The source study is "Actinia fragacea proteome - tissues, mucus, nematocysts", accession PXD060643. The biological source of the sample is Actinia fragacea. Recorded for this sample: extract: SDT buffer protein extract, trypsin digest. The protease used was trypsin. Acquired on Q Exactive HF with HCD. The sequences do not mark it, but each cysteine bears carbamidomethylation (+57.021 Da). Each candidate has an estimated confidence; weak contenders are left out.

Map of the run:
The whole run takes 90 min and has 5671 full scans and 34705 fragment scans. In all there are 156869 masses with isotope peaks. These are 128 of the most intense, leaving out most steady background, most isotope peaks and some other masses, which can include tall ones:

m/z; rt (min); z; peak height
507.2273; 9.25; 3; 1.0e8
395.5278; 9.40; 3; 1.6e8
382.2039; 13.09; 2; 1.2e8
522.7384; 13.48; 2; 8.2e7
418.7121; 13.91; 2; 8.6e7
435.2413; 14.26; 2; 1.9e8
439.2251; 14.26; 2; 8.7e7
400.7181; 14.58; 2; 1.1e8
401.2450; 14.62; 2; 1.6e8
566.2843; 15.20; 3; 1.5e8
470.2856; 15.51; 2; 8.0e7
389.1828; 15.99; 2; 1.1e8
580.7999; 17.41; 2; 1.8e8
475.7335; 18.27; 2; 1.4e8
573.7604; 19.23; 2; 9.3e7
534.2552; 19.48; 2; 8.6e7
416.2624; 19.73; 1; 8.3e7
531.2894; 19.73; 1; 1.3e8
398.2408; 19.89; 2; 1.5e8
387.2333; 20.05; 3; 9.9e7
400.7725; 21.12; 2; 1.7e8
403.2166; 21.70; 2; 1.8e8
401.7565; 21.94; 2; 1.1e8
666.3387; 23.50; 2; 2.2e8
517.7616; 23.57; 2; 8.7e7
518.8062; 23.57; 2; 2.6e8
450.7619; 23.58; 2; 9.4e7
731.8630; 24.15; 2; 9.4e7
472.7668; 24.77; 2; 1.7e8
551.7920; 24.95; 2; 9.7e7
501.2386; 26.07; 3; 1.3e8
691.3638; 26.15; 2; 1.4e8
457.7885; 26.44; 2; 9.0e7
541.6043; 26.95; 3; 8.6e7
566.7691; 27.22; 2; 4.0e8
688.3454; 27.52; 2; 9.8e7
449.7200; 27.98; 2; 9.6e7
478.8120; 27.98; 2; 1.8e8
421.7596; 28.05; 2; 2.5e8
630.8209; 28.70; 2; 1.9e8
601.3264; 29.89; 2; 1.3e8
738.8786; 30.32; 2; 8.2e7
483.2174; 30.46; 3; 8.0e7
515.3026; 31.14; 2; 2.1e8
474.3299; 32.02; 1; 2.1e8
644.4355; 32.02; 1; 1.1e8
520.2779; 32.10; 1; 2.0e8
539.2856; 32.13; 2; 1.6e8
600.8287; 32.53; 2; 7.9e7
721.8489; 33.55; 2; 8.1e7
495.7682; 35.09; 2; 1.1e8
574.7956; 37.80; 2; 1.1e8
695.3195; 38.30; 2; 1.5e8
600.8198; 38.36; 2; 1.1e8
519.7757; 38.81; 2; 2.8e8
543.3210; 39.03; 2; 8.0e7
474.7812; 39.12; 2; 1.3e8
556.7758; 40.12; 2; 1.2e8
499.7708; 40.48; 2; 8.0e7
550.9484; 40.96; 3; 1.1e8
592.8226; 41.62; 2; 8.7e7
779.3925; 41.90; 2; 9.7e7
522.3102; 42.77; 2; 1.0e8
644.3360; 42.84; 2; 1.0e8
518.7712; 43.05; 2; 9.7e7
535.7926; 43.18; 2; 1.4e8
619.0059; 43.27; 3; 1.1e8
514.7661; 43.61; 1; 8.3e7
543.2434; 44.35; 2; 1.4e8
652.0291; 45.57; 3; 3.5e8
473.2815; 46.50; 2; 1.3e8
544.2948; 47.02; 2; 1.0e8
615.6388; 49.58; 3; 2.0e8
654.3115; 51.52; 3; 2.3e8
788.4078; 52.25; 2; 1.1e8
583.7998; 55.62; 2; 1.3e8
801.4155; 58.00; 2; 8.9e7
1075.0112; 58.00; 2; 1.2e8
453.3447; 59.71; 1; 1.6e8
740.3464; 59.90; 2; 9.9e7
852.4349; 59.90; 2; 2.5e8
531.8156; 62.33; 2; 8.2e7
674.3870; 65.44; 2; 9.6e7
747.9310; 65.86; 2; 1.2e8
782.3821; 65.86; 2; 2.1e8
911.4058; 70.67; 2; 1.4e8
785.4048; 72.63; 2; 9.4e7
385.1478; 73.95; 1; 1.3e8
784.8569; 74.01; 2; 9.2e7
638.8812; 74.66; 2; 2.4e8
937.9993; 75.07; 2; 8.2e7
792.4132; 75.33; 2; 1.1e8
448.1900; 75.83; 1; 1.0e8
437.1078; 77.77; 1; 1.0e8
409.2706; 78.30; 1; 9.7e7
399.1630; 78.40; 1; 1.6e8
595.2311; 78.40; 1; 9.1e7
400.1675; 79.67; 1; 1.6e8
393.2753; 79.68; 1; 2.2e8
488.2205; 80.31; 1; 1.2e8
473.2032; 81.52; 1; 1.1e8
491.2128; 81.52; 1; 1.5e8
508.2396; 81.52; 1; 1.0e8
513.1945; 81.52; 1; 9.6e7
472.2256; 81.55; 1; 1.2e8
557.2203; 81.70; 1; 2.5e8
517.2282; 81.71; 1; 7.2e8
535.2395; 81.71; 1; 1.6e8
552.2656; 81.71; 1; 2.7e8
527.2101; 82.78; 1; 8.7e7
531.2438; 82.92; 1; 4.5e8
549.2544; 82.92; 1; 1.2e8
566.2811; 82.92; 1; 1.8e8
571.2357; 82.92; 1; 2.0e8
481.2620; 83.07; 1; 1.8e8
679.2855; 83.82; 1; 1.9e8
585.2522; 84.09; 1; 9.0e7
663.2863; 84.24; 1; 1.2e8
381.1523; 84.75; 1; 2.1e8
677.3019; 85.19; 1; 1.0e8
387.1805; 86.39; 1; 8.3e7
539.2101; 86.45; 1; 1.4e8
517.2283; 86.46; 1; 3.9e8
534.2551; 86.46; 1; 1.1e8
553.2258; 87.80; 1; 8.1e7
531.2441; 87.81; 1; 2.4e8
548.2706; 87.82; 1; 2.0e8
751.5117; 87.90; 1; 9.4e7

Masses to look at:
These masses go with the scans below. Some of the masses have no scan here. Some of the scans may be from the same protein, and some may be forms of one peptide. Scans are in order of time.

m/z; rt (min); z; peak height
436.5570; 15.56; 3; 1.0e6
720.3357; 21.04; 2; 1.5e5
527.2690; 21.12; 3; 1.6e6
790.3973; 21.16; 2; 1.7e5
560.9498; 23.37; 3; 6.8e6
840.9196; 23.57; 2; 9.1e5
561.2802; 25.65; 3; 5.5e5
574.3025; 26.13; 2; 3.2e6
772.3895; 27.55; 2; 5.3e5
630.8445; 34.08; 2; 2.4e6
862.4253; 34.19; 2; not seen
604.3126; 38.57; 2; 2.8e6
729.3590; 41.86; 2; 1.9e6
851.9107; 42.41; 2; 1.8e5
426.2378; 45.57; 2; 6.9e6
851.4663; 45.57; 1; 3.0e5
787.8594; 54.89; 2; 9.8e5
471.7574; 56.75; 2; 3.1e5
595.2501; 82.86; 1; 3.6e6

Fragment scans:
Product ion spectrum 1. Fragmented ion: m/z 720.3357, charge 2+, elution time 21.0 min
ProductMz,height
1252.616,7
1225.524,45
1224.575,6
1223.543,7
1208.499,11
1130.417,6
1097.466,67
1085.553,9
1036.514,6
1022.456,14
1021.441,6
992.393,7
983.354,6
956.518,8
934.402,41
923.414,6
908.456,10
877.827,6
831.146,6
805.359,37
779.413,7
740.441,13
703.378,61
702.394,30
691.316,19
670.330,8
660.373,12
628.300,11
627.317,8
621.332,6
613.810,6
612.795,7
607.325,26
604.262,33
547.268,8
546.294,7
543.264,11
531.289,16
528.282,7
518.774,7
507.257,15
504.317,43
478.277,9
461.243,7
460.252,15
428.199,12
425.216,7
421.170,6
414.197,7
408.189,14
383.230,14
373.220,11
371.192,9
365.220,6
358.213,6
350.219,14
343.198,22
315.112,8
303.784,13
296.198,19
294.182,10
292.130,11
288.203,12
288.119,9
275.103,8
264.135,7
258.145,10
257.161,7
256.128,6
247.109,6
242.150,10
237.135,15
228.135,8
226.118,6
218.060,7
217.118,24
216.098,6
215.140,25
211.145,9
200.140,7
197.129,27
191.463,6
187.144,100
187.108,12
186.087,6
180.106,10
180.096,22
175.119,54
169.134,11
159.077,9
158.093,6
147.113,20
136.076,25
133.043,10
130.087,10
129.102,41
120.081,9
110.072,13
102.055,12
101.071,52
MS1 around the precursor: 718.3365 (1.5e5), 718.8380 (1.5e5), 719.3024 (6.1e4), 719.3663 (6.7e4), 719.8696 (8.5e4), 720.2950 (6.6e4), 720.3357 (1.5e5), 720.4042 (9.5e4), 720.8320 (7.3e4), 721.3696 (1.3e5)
Interpreted peaks:
217.12,y2 +PT
373.22,y3 +R
460.25,y4 +S
531.29,y5 +A
691.32,y6 +C
805.36,y7 +N
934.40,y8 +E
1097.47,y9 +Y
1225.52,y10 +Q
215.14,b2 +TI
343.20,b3 +Q
1223.54,b10
102.06,y1-H2O
1208.50,y10-NH3
604.26,y10-H2O 2+
197.13,b2-H2O
187.14,a2
421.17,int(QYE)
101.07,imm Q
133.04,imm C(cam)
136.08,imm Y
Candidate: TIQYENCASRPT, probability 0.99

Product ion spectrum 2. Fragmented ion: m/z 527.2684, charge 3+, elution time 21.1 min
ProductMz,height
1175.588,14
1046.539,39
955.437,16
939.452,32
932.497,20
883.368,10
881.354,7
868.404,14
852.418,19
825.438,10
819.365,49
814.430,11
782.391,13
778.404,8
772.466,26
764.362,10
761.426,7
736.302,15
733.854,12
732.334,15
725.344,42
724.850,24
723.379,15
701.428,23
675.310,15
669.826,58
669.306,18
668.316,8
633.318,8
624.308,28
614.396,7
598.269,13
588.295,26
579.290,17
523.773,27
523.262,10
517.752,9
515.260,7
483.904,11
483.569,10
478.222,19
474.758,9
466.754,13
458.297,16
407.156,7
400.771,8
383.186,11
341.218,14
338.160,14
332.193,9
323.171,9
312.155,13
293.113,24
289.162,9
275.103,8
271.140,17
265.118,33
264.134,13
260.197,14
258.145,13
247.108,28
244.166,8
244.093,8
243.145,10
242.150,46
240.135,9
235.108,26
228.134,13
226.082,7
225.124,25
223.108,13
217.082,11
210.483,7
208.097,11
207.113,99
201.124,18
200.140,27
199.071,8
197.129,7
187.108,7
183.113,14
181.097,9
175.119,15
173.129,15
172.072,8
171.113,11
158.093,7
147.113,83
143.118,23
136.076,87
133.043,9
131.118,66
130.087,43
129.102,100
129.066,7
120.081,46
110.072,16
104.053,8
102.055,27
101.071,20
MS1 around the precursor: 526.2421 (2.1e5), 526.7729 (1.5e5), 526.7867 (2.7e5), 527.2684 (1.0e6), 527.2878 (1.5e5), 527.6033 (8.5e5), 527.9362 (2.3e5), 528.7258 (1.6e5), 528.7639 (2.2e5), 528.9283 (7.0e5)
Interpreted peaks:
147.11,y1 +K
260.20,y2 +I
458.30,y4 +PT
614.40,y5 +R
701.43,y6 +S
772.47,y7 +A
932.50,y8 +C
466.75,y8 2+
1046.54,y9 +N
523.77,y9 2+
1175.59,y10 +E
588.30,y10 2+
669.83,y11 2+ +Y
733.85,y12 2+ +Q
242.15,b2 +IQ
129.10,y1-H2O
130.09,y1-NH3
515.26,y9-NH3 2+
579.29,y10-H2O 2+
724.85,y12-H2O 2+
725.34,y12-NH3 2+
225.12,b2-NH3
407.16,int(YEN)
101.07,imm Q
102.06,imm E
133.04,imm C(cam)
136.08,imm Y
Candidate: IQYENCASRPTIK, probability 0.99

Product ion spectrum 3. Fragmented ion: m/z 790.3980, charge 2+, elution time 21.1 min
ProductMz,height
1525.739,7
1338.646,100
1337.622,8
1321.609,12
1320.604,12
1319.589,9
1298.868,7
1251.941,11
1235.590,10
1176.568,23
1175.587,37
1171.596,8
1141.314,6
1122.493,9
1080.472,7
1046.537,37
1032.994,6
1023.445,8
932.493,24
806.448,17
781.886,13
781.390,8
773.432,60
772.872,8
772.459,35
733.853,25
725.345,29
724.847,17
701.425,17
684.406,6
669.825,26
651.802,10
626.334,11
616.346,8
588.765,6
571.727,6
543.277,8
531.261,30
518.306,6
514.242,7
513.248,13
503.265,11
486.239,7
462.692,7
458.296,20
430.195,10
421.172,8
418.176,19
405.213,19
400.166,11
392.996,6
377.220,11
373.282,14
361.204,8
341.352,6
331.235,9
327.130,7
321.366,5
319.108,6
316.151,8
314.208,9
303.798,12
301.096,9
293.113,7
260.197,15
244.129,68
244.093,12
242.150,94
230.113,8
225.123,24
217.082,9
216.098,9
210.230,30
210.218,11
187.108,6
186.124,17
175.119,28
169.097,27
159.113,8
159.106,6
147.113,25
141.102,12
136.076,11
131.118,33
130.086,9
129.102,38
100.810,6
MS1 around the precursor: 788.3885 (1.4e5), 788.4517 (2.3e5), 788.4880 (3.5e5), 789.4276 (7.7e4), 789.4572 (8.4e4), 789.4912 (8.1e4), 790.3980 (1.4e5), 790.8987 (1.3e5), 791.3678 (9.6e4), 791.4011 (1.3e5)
The same neutral mass as scan 2, in a different charge state and at about the same time. Recurring here: that scan's y4, y6, y7, y8, y9, y10, y11 2+ and y12 2+.
Interpreted peaks:
147.11,y1 +K
260.20,y2 +I
458.30,y4 +PT
701.43,y6 +SR
772.46,y7 +A
932.49,y8 +C
1046.54,y9 +N
1175.59,y10 +E
1338.65,y11 +Y
669.83,y11 2+
733.85,y12 2+ +Q
242.15,b2 +IQ
405.21,b3 +Y
1122.49,b9
1320.60,b11 +PT
129.10,y1-H2O
130.09,y1-NH3
684.41,y6-NH3
1321.61,y11-NH3
724.85,y12-H2O 2+
725.35,y12-NH3 2+
225.12,b2-NH3
651.80,b11-H2O 2+
377.22,a3
781.39,prec-H2O 2+
781.89,prec-NH3 2+
216.10,int(EN-CO)
244.09,int(EN)
293.11,int(YE)
301.10,int(CAS-H2O)
319.11,int(CAS)
421.17,int(QYE)
136.08,imm Y
Candidate: IQYENCASRPTIK, probability 0.99

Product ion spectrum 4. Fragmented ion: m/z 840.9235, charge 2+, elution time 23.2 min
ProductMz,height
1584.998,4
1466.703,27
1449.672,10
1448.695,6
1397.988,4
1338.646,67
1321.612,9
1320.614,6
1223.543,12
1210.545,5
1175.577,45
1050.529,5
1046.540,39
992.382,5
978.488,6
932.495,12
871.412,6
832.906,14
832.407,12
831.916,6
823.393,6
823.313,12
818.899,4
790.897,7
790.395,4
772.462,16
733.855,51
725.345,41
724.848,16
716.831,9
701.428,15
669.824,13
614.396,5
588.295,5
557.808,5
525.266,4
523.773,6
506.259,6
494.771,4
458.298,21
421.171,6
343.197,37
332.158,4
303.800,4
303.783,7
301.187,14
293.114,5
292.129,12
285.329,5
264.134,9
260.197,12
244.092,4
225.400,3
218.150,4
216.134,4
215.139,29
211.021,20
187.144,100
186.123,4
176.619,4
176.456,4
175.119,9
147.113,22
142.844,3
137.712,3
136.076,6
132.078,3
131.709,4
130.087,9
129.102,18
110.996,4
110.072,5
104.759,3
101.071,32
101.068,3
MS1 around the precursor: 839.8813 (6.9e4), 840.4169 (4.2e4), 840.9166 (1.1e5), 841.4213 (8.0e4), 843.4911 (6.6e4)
Compared with scan 2, the neutral mass is about 101.05 Da heavier. Recurring here: scan 2's y7, y8, y9, y9 2+, y10, y10 2+, y11 2+ and y12 2+. Moved by the same mass: that scan's b2 to 343.20 (b3 here).
Interpreted peaks:
147.11,y1 +K
260.20,y2 +I
458.30,y4 +PT
614.40,y5 +R
701.43,y6 +S
772.46,y7 +A
932.50,y8 +C
1046.54,y9 +N
523.77,y9 2+
1175.58,y10 +E
588.30,y10 2+
1338.65,y11 +Y
669.82,y11 2+
1466.70,y12 +Q
733.86,y12 2+
790.40,y13 2+ +I
215.14,b2 +TI
343.20,b3 +Q
506.26,b4 +Y
1223.54,b10
129.10,y1-H2O
130.09,y1-NH3
1321.61,y11-NH3
1448.70,y12-H2O
1449.67,y12-NH3
724.85,y12-H2O 2+
725.35,y12-NH3 2+
187.14,a2
831.92,prec-H2O 2+
832.41,prec-NH3 2+
244.09,int(EN)
264.13,int(QY-CO)
292.13,int(QY)
293.11,int(YE)
421.17,int(QYE)
101.07,imm Q
136.08,imm Y
832.91,prec-NH3 2+ iso1
Candidate: TIQYENCASRPTIK, probability 0.99

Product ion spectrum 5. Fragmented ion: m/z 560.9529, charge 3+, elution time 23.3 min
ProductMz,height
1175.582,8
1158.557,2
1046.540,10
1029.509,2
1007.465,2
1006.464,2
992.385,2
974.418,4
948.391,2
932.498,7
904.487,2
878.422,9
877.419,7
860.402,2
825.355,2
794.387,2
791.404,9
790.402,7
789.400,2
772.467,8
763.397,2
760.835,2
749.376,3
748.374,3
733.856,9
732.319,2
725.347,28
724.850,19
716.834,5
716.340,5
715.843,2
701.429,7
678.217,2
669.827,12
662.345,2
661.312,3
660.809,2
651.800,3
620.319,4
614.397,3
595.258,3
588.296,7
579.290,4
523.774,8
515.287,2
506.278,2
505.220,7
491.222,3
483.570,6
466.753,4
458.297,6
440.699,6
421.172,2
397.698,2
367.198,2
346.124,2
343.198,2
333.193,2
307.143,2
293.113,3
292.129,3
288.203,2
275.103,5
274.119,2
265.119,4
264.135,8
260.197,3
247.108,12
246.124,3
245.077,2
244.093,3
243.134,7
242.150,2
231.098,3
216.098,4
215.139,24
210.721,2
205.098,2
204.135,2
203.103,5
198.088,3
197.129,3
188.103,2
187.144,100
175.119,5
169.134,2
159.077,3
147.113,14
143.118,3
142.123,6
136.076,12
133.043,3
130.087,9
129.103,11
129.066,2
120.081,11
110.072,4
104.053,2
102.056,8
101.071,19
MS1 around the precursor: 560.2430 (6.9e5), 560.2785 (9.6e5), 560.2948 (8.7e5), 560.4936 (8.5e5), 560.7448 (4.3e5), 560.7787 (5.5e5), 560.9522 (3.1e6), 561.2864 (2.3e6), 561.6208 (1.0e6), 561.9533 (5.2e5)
Same neutral mass as scan 4, in a different charge state and at about the same time. Recurring here: scan 4's y8, y9, y9 2+, y10, y10 2+, y11 2+, y12 2+ and y13 2+.
Interpreted peaks:
147.11,y1 +K
260.20,y2 +I
458.30,y4 +PT
614.40,y5 +R
701.43,y6 +S
772.47,y7 +A
932.50,y8 +C
466.75,y8 2+
1046.54,y9 +N
523.77,y9 2+
1175.58,y10 +E
588.30,y10 2+
669.83,y11 2+ +Y
733.86,y12 2+ +Q
790.40,y13 2+ +I
215.14,b2 +TI
343.20,b3 +Q
660.81,b11 2+
129.10,y1-H2O
130.09,y1-NH3
1029.51,y9-NH3
1158.56,y10-NH3
579.29,y10-H2O 2+
661.31,y11-NH3 2+
724.85,y12-H2O 2+
725.35,y12-NH3 2+
197.13,b2-H2O
732.32,b6-NH3
651.80,b11-H2O 2+
187.14,a2
159.08,int(AS)
216.10,int(EN-CO)
242.15,int(IQ)
244.09,int(EN)
264.14,int(QY-CO)
265.12,int(YE-CO)
275.10,int(YE-H2O)
292.13,int(QY)
293.11,int(YE)
421.17,int(QYE)
101.07,imm Q
102.06,imm E
133.04,imm C(cam)
136.08,imm Y
Candidate: TIQYENCASRPTIK, probability 0.99

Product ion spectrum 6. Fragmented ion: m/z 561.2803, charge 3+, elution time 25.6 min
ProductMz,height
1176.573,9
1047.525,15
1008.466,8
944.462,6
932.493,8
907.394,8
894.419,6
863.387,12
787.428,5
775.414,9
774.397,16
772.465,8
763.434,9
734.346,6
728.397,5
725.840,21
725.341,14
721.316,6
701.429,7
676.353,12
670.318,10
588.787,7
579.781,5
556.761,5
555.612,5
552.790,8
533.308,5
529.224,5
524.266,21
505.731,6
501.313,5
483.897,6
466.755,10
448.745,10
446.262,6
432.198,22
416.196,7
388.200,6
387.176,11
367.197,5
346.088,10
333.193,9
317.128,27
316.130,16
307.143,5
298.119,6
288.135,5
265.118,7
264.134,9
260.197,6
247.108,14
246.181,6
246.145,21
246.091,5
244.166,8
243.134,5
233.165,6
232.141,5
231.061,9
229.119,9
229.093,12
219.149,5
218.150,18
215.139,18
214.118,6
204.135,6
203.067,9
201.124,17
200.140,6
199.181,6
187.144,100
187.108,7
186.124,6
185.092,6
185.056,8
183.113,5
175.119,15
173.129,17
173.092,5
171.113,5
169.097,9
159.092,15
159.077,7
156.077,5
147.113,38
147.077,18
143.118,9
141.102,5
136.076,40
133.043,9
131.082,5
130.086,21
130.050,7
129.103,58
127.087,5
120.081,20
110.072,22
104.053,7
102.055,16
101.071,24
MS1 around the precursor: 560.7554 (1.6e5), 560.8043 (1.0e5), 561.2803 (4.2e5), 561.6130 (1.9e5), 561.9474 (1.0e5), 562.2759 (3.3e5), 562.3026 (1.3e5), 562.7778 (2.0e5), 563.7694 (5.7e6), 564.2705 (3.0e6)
Compared with scan 5, this peptide measures about 0.98 Da heavier. Shared peaks include that scan's b2, y1, y2, y6, y7, y8 and y8 2+. Moved by the same mass, divided by the ion's charge: that scan's y9 to 1047.53, y9 2+ to 524.27, y10 to 1176.57, y10 2+ to 588.79, y11 2+ to 670.32.
Interpreted peaks:
147.11,y1 +K
260.20,y2 +I
701.43,y6
772.47,y7 +A
932.49,y8 +C
466.76,y8 2+
1047.53,y9 +N(deam)
524.27,y9 2+
1176.57,y10 +E
588.79,y10 2+
670.32,y11 2+ +Y
734.35,y12 2+ +Q
215.14,b2 +TI
129.10,y1-H2O
130.09,y1-NH3
579.78,y10-H2O 2+
725.34,y12-H2O 2+
725.84,y12-NH3 2+
187.14,a2
101.07,imm Q
102.06,imm E
133.04,imm C(cam)
136.08,imm Y
Candidate: TIQYEN(deam)CASRPTIK, probability 0.99

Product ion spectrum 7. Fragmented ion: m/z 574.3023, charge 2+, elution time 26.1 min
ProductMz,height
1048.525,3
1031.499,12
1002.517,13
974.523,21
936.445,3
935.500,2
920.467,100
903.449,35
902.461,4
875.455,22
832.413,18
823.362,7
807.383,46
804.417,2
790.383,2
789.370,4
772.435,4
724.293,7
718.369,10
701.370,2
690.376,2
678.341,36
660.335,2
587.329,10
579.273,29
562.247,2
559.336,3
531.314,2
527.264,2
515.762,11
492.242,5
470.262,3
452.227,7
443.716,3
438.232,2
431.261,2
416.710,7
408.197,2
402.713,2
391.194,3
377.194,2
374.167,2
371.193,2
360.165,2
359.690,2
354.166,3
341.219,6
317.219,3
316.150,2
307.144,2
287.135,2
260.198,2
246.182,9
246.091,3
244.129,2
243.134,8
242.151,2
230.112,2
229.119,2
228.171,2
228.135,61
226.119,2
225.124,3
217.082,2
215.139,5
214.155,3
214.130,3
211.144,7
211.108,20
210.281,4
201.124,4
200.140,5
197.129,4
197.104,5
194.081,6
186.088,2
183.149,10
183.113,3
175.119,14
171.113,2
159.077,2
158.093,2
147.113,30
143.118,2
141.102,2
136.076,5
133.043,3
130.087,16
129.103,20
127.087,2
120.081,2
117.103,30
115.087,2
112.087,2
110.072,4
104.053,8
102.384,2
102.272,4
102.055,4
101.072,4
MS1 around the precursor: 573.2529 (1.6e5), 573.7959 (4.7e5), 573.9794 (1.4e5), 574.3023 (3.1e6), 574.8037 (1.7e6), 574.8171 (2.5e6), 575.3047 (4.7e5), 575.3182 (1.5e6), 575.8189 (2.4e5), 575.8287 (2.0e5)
Interpreted peaks:
175.12,y1 +R
391.19,y3 +SE
492.24,y4 +T
579.27,y5 +S
678.34,y6 +V
807.38,y7 +E
920.47,y8 +L
1048.53,y9 +Q
228.14,b2 +VQ
341.22,b3 +L
470.26,b4 +E
158.09,y1-NH3
287.14,y2-NH3
374.17,y3-NH3
562.25,y5-NH3
660.34,y6-H2O
789.37,y7-H2O
902.46,y8-H2O
903.45,y8-NH3
452.23,y8-NH3 2+
1031.50,y9-NH3
515.76,y9-H2O 2+
211.11,b2-NH3
200.14,a2
201.12,int(EV-CO)
214.16,int(QL-CO)
215.14,int(LE-CO)
217.08,int(SE)
225.12,int(LE-H2O)
229.12,int(EV)
242.15,int(QL)
243.13,int(LE)
316.15,int(EVS)
371.19,int(QLE)
101.07,imm Q
102.06,imm E
112.09,imm R-NH3
Candidate: VQLEVSTSER, probability 0.99

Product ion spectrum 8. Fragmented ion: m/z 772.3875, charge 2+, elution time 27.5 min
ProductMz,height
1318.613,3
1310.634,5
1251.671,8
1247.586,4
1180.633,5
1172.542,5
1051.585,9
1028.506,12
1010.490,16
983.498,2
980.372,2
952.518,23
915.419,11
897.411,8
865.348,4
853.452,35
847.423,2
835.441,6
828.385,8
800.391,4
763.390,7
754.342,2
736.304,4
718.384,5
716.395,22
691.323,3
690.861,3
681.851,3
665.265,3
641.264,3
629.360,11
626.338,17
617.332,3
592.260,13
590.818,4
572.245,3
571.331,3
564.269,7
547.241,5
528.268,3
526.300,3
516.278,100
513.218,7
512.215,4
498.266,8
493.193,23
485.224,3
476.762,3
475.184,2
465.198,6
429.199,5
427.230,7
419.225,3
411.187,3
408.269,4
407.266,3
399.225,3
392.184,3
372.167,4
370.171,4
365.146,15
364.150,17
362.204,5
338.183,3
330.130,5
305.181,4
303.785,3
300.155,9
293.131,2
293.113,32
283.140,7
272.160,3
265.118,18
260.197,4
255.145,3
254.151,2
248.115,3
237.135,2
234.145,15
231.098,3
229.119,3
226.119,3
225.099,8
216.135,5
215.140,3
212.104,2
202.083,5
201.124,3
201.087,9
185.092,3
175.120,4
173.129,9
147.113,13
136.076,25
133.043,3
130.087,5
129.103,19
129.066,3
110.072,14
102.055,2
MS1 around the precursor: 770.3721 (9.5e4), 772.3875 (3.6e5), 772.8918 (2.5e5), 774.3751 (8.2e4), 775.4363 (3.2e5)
Interpreted peaks:
147.11,y1 +K
234.15,y2 +S
305.18,y3 +A
362.20,y4 +G
419.23,y5 +G
516.28,y6 +P
629.36,y7 +I
716.40,y8 +S
853.45,y9 +H
427.23,y9 2+
952.52,y10 +V
476.76,y10 2+
1051.59,y11 +V
526.30,y11 2+
1180.63,y12 +E
590.82,y12 2+
1251.67,y13 +A
626.34,y13 2+
690.86,y14 2+ +E
293.11,b2 +YE
364.15,b3 +A
493.19,b4 +E
592.26,b5 +V
691.32,b6 +V
828.39,b7 +H
915.42,b8 +S
1028.51,b9 +I
1310.63,b13
129.10,y1-H2O
130.09,y1-NH3
216.14,y2-H2O
498.27,y6-H2O
835.44,y9-H2O
617.33,y13-H2O 2+
681.85,y14-H2O 2+
475.18,b4-H2O
897.41,b8-H2O
1010.49,b9-H2O
265.12,a2
465.20,a4
564.27,a5
800.39,a7
763.39,prec-H2O 2+
129.07,int(GA)
173.13,int(SI-CO)
201.09,int(EA)
201.12,int(SI)
212.10,int(PGG)
225.10,int(HS)
229.12,int(EV)
237.14,int(VH)
283.14,int(PGGA)
300.16,int(AEV)
330.13,int(EAE)
338.18,int(HSI)
370.17,int(PGGAS)
399.23,int(AEVV)
429.20,int(EAEV)
102.06,imm E
110.07,imm H
136.08,imm Y
Candidate: YEAEVVHSIPGGASK, probability 0.90

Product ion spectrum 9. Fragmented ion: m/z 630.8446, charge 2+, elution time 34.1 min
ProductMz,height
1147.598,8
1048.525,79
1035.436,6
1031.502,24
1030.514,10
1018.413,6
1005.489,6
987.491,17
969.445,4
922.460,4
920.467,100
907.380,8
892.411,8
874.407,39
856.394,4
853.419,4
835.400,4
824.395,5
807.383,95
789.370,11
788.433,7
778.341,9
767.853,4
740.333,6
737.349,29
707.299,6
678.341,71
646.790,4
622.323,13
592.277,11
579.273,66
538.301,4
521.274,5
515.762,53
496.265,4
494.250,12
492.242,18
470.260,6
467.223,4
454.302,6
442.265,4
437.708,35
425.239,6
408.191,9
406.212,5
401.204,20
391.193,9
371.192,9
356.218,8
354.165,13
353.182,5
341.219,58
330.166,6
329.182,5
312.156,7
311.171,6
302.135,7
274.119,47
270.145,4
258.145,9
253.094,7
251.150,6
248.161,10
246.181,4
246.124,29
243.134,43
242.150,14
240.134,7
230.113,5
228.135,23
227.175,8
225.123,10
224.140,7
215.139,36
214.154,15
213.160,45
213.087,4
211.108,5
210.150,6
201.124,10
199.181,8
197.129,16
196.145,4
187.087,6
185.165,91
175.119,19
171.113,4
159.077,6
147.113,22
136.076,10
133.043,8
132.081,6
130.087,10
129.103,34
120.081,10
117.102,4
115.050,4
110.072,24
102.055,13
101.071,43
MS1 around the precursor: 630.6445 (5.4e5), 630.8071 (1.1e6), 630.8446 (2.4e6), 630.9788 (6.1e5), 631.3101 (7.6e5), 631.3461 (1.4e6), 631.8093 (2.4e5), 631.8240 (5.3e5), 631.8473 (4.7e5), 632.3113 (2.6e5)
Compared with scan 7, this peptide measures about 113.08 Da heavier. The peaks in common include that scan's y1, y3, y4, y5, y6, y7, y8 and y9. Shifted by that mass: that scan's b2 to 341.22 (b3 here), b3 to 454.30 (b4 here).
Interpreted peaks:
175.12,y1 +R
391.19,y3 +SE
492.24,y4 +T
579.27,y5 +S
678.34,y6 +V
807.38,y7 +E
920.47,y8 +L
1048.53,y9 +Q
1147.60,y10 +V
213.16,b2 +IV
341.22,b3 +Q
454.30,b4 +L
789.37,y7-H2O
1030.51,y9-H2O
1031.50,y9-NH3
515.76,y9-H2O 2+
185.17,a2
214.15,int(QL-CO)
215.14,int(LE-CO)
225.12,int(LE-H2O)
228.14,int(VQ)
242.15,int(QL)
243.13,int(LE)
353.18,int(QLE-H2O)
371.19,int(QLE)
470.26,int(VQLE)
101.07,imm Q
102.06,imm E
Candidate: IVQLEVSTSER, probability 0.99

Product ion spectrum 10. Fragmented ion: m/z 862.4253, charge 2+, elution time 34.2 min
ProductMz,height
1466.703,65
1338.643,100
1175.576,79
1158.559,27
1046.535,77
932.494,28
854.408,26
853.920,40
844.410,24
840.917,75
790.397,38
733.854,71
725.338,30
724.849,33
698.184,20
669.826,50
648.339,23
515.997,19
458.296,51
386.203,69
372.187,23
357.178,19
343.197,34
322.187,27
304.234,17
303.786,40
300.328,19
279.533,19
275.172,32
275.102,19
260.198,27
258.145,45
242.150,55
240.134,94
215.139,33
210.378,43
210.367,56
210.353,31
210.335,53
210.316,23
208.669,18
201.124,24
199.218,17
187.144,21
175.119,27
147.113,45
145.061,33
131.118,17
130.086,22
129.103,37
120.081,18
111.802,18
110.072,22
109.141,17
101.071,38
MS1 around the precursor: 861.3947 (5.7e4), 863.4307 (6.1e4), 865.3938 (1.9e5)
Compared with scan 5, the neutral mass is about 43.00 Da heavier. Shared peaks include that scan's y2, y4, y8, y9, y10, y11 2+, y12 2+ and y13 2+. Moved by the same mass: scan 5's b2 to 258.15, b3 to 386.20.
Interpreted peaks:
147.11,y1 +K
260.20,y2 +I
458.30,y4 +PT
932.49,y8
1046.54,y9 +N
1175.58,y10 +E
1338.64,y11 +Y
669.83,y11 2+
1466.70,y12 +Q
733.85,y12 2+
790.40,y13 2+ +I
145.06,b1 +(carb)-T
258.15,b2 +I
386.20,b3 +Q
129.10,y1-H2O
130.09,y1-NH3
1158.56,y10-NH3
724.85,y12-H2O 2+
725.34,y12-NH3 2+
240.13,b2-H2O
853.92,prec-NH3 2+
187.14,int(TI-CO)
215.14,int(TI)
242.15,int(IQ)
101.07,imm Q
Candidate: (carb)-TIQYENCASRPTIK, probability 0.90

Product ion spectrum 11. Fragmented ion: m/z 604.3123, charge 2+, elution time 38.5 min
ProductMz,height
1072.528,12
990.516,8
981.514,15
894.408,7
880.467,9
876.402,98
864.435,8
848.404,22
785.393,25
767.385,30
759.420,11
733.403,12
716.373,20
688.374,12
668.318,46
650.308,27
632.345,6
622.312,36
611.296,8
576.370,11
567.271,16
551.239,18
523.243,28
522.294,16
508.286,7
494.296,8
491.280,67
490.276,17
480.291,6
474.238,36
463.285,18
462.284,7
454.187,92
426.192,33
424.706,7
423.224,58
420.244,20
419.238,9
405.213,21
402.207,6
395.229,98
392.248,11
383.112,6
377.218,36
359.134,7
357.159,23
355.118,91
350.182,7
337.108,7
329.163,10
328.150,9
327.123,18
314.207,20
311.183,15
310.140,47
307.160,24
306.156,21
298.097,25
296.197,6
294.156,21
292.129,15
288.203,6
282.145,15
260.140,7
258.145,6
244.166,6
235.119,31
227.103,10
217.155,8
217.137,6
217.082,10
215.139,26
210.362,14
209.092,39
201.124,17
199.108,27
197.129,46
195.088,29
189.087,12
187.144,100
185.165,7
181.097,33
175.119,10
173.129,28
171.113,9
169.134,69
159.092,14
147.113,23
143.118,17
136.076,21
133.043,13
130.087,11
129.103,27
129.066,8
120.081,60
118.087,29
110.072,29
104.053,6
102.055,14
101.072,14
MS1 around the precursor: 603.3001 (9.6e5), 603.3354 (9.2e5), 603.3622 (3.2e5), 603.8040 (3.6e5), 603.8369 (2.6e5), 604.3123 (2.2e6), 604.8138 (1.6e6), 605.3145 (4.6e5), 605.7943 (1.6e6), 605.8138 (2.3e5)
Interpreted peaks:
118.09,y1 +V
217.16,y2 +V
314.21,y3 +P
474.24,y4 +C
611.30,y5 +H
306.16,y5 2+
668.32,y6 +G
767.39,y7 +V
880.47,y8 +I
981.51,y9 +T
227.10,b2 +EP
328.15,b3 +T
894.41,b8
296.20,y3-H2O
209.09,b2-H2O
310.14,b3-H2O
423.22,b4-H2O
522.29,b5-H2O
716.37,b7-H2O
876.40,b8-H2O
1072.53,b10-H2O
102.06,a1
199.11,a2
294.16,int(VGH)
355.12,int(GHC)
357.16,int(CPV)
454.19,int(VGHC)
110.07,imm H
133.04,imm C(cam)
Candidate: EPTIVGHCPVV, probability 0.99

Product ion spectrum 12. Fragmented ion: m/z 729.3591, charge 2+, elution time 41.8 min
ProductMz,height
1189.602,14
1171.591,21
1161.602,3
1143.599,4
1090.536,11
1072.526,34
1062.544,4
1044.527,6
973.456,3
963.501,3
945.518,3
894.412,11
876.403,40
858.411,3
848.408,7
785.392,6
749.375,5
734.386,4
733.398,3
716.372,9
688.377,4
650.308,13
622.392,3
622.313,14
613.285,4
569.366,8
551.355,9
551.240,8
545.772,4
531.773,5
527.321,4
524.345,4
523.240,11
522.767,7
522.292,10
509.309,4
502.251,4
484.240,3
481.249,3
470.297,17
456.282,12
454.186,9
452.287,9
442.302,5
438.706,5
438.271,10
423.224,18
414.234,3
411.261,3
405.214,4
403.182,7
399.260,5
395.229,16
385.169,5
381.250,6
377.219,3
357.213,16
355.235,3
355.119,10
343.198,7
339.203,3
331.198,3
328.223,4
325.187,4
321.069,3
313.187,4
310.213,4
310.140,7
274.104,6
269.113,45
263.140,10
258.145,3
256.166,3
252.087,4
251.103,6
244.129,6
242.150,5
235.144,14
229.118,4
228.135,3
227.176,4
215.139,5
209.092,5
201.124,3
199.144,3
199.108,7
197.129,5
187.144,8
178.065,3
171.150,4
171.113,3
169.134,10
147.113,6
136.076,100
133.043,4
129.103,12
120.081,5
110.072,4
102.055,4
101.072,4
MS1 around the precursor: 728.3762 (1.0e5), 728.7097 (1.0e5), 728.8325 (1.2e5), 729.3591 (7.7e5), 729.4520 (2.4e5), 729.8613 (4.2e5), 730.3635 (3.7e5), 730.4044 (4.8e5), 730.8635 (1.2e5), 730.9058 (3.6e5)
Interpreted peaks:
269.11,y2 +YS
734.39,b7
894.41,b8 +C
1090.54,b10 +PV
545.77,b10 2+
1189.60,b11 +V
251.10,y2-H2O
209.09,b2-H2O
310.14,b3-H2O
423.22,b4-H2O
522.29,b5-H2O
716.37,b7-H2O
876.40,b8-H2O
438.71,b8-H2O 2+
973.46,b9-H2O
1072.53,b10-H2O
1171.59,b11-H2O
102.06,a1
199.11,a2
1062.54,a10
1161.60,a11
169.13,int(PV-CO)
171.15,int(VV-CO)
187.14,int(TI-CO)
197.13,int(PV)
199.14,int(VV)
215.14,int(TI)
235.14,int(VY-CO)
263.14,int(VY)
355.12,int(GHC)
411.26,int(PTIV)
454.19,int(VGHC)
110.07,imm H
133.04,imm C(cam)
136.08,imm Y
Candidate: EPTIVGHCPVVYS, probability 0.75

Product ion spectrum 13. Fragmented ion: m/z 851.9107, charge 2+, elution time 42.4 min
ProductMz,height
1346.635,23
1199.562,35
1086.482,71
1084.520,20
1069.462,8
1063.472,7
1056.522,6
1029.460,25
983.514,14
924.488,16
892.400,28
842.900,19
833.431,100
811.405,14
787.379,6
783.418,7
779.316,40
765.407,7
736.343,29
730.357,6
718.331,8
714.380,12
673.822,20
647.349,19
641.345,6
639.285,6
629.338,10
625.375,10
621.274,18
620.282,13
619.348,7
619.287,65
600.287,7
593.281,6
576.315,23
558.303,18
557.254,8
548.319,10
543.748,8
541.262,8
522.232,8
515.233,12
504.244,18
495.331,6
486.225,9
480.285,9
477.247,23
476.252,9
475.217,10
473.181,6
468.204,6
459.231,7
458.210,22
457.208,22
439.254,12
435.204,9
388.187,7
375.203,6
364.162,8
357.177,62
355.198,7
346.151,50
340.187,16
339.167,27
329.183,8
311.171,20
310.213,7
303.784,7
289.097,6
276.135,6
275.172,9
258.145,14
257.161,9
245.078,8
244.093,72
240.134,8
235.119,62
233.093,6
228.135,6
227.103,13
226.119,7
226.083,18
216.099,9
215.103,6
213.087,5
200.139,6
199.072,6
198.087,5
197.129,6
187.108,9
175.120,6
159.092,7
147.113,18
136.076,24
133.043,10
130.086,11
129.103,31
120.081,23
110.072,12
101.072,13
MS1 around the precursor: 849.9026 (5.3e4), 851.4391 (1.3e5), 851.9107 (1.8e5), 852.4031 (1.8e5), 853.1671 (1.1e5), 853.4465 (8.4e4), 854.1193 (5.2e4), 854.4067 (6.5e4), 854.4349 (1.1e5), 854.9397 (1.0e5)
Interpreted peaks:
147.11,y1 +K
275.17,y2 +Q
435.20,y3 +C
522.23,y4 +S
619.29,y5 +P
779.32,y6 +C
892.40,y7 +L
1029.46,y8 +H
515.23,y8 2+
1086.48,y9 +G
543.75,y9 2+
1199.56,y10 +L
600.29,y10 2+
1346.64,y11 +F
673.82,y11 2+
730.36,y12 2+ +I
787.38,y13 2+ +N
244.09,b2 +EN
357.18,b3 +I
504.24,b4 +F
811.41,b7 +LGH
924.49,b8 +L
1084.52,b9 +C
129.10,y1-H2O
130.09,y1-NH3
257.16,y2-H2O
258.15,y2-NH3
1069.46,y9-NH3
226.08,b2-H2O
339.17,b3-H2O
216.10,a2
329.18,a3
476.25,a4
783.42,a7
1056.52,a9
842.90,prec-H2O 2+
200.14,int(NI-CO)
228.14,int(NI)
289.10,int(CQ)
375.20,int(NIF)
458.21,int(LCPS)
468.20,int(GHLC)
473.18,int(PSCQ)
101.07,imm Q
110.07,imm H
120.08,imm F
133.04,imm C(cam)
Candidate: ENIFLGHLCPSCQK, probability 0.99

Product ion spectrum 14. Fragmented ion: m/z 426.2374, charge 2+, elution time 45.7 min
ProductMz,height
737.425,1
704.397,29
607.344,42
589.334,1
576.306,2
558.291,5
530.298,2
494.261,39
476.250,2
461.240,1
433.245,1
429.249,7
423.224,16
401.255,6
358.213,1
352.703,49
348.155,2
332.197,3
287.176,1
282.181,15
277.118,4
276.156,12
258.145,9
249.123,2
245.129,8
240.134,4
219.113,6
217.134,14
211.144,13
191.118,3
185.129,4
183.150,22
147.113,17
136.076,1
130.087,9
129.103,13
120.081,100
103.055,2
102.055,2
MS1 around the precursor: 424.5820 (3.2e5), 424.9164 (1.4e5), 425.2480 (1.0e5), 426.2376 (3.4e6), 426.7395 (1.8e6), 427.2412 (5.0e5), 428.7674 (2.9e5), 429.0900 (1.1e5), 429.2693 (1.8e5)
Interpreted peaks:
147.11,y1 +K
276.16,y2 +E
423.22,y3 +F
494.26,y4 +A
607.34,y5 +L
704.40,y6 +P
352.70,y6 2+
245.13,b2 +FP
358.21,b3 +L
429.25,b4 +A
129.10,y1-H2O
130.09,y1-NH3
258.15,y2-H2O
476.25,y4-H2O
589.33,y5-H2O
217.13,a2
401.26,a4
183.15,int(PL-CO)
185.13,int(LA)
191.12,int(AF-CO)
211.14,int(PL)
219.11,int(AF)
249.12,int(FE-CO)
277.12,int(FE)
282.18,int(PLA)
332.20,int(LAF)
348.16,int(AFE)
461.24,int(LAFE)
558.29,int(PLAFE)
102.06,imm E
120.08,imm F
Candidate: FPLAFEK, probability 0.99

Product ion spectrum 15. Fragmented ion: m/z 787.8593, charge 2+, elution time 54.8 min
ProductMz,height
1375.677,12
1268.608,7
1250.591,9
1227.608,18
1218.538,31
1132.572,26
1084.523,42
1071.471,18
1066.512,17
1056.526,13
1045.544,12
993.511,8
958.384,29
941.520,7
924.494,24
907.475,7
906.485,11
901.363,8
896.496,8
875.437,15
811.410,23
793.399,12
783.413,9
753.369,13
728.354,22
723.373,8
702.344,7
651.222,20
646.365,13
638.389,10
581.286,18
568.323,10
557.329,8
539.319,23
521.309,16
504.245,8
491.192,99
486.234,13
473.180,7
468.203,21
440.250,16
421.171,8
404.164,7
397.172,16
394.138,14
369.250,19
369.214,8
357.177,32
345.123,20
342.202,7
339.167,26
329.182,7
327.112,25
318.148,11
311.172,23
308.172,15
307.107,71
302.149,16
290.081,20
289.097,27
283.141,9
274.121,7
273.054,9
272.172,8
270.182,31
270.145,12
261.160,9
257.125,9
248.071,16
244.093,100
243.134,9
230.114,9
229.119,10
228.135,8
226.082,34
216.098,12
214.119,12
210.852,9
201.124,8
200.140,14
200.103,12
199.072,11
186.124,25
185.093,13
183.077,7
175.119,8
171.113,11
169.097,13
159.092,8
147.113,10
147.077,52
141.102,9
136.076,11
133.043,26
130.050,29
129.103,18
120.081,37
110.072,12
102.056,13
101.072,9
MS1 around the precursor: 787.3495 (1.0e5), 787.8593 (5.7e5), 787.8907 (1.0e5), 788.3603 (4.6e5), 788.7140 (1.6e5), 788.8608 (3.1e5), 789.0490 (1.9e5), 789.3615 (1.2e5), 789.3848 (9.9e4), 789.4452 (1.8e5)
Compared with scan 13, this peptide measures about 128.10 Da lighter. Shared peaks include that scan's b2, b3, b4, b7, b8 and b9. Shifted by that mass: scan 13's y3 to 307.11 (y2 here), y4 to 394.14 (y3 here), y5 to 491.19 (y4 here), y6 to 651.22 (y5 here), y8 to 901.36 (y7 here).
Interpreted peaks:
147.08,y1 +Q
307.11,y2 +C
394.14,y3 +S
491.19,y4 +P
651.22,y5 +C
901.36,y7 +HL
958.38,y8 +G
1071.47,y9 +L
1218.54,y10 +F
244.09,b2 +EN
357.18,b3 +I
504.25,b4 +F
811.41,b7 +LGH
924.49,b8 +L
1084.52,b9 +C
1268.61,b11 +PS
130.05,y1-NH3
289.10,y2-H2O
290.08,y2-NH3
473.18,y4-H2O
226.08,b2-H2O
339.17,b3-H2O
486.23,b4-H2O
793.40,b7-H2O
906.49,b8-H2O
907.48,b8-NH3
1066.51,b9-H2O
1250.59,b11-H2O
102.06,a1
216.10,a2
329.18,a3
783.41,a7
896.50,a8
1056.53,a9
171.11,int(LG)
185.09,int(PS)
200.14,int(NI-CO)
228.14,int(NI)
248.07,int(SC)
261.16,int(IF)
274.12,int(LC)
308.17,int(LGH)
327.11,int(CPS-H2O)
345.12,int(CPS)
468.20,int(GHLC)
101.07,imm Q
110.07,imm H
120.08,imm F
133.04,imm C(cam)
Candidate: ENIFLGHLCPSCQ, probability 0.99

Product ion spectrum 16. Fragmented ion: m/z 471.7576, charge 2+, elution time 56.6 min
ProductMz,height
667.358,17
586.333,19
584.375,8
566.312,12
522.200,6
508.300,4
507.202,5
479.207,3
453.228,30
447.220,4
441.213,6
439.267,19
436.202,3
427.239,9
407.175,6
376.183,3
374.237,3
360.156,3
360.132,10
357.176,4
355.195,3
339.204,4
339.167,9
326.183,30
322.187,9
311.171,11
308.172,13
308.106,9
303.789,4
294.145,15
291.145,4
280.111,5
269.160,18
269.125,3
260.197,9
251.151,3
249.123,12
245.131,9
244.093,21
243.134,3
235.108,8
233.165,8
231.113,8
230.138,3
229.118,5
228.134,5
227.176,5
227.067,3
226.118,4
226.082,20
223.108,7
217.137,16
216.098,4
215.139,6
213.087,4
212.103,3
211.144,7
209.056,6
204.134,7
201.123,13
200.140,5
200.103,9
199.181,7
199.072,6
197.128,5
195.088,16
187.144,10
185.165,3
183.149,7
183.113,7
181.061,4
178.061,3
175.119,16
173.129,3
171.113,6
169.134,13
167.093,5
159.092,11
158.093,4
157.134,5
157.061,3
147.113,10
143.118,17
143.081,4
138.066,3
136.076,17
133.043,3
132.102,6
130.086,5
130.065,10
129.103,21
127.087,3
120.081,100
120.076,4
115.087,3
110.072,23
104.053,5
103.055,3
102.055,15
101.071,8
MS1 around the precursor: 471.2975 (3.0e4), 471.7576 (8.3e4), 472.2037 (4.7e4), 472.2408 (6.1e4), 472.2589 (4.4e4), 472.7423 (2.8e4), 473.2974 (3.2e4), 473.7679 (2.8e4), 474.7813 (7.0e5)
Against scan 15, the neutral mass is about 632.20 Da lighter. Shared peaks include that scan's b2 and b3. Moved by the same mass: scan 15's y7 to 269.16 (y2 here), y8 to 326.18 (y3 here), y9 to 439.27 (y4 here), y10 to 586.33 (y5 here).
Interpreted peaks:
132.10,y1 +L
269.16,y2 +H
326.18,y3 +G
439.27,y4 +L
586.33,y5 +F
244.09,b2 +EN
357.18,b3 +I
251.15,y2-H2O
308.17,y3-H2O
226.08,b2-H2O
227.07,b2-NH3
339.17,b3-H2O
102.06,a1
216.10,a2
110.07,imm H
120.08,imm F
Candidate: ENIFLGHL, probability 0.99

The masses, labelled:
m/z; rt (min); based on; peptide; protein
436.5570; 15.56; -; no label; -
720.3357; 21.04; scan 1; TIQYENCASRPT; Vitellogenin-1-like isoform X1 (A0A6P8HU09)
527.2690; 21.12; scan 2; IQYENCASRPTIK; Vitellogenin-1-like isoform X1 (A0A6P8HU09)
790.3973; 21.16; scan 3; IQYENCASRPTIK; Vitellogenin-1-like isoform X1 (A0A6P8HU09)
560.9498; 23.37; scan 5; TIQYENCASRPTIK; Vitellogenin-1-like isoform X1 (A0A6P8HU09)
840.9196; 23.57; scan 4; TIQYENCASRPTIK; Vitellogenin-1-like isoform X1 (A0A6P8HU09)
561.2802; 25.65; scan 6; TIQYEN(deam)CASRPTIK; Vitellogenin-1-like isoform X1 (A0A6P8HU09)
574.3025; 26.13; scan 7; VQLEVSTSER; Vitellogenin-1-like isoform X1 (A0A6P8HU09)
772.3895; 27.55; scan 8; YEAEVVHSIPGGASK; Vitellogenin-1-like isoform X1 (A0A6P8HU09)
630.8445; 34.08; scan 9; IVQLEVSTSER; Vitellogenin-1-like isoform X1 (A0A6P8HU09)
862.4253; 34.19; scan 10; (carb)-TIQYENCASRPTIK; Vitellogenin-1-like isoform X1 (A0A6P8HU09)
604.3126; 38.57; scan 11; EPTIVGHCPVV; Vitellogenin-1-like isoform X1 (A0A6P8HU09)
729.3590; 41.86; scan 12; EPTIVGHCPVVYS (uncertain); Vitellogenin-1-like isoform X1 (A0A6P8HU09), if the peptide is right
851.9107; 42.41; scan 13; ENIFLGHLCPSCQK; Vitellogenin-1-like isoform X1 (A0A6P8HU09)
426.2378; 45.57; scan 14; FPLAFEK; Vitellogenin-1-like isoform X1 (A0A6P8HU09)
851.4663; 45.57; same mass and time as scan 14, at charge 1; FPLAFEK; Vitellogenin-1-like isoform X1 (A0A6P8HU09)
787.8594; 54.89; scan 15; ENIFLGHLCPSCQ; Vitellogenin-1-like isoform X1 (A0A6P8HU09)
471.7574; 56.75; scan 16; ENIFLGHL; Vitellogenin-1-like isoform X1 (A0A6P8HU09)
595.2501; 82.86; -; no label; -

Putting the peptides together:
- Scans 1, 2, 3, 4, 5, 6, 7, 8, 9, 10, 11, 13, 14, 15 and 16: 11 peptides of Vitellogenin-1-like isoform X1 (LOC116292966, A0A6P8HU09, Actinia tenebrosa). These scans cover residues 17-23, 31-45, 74-84, 164-174 and 197-224 of its 1458 residues. Scan 12 may belong here too.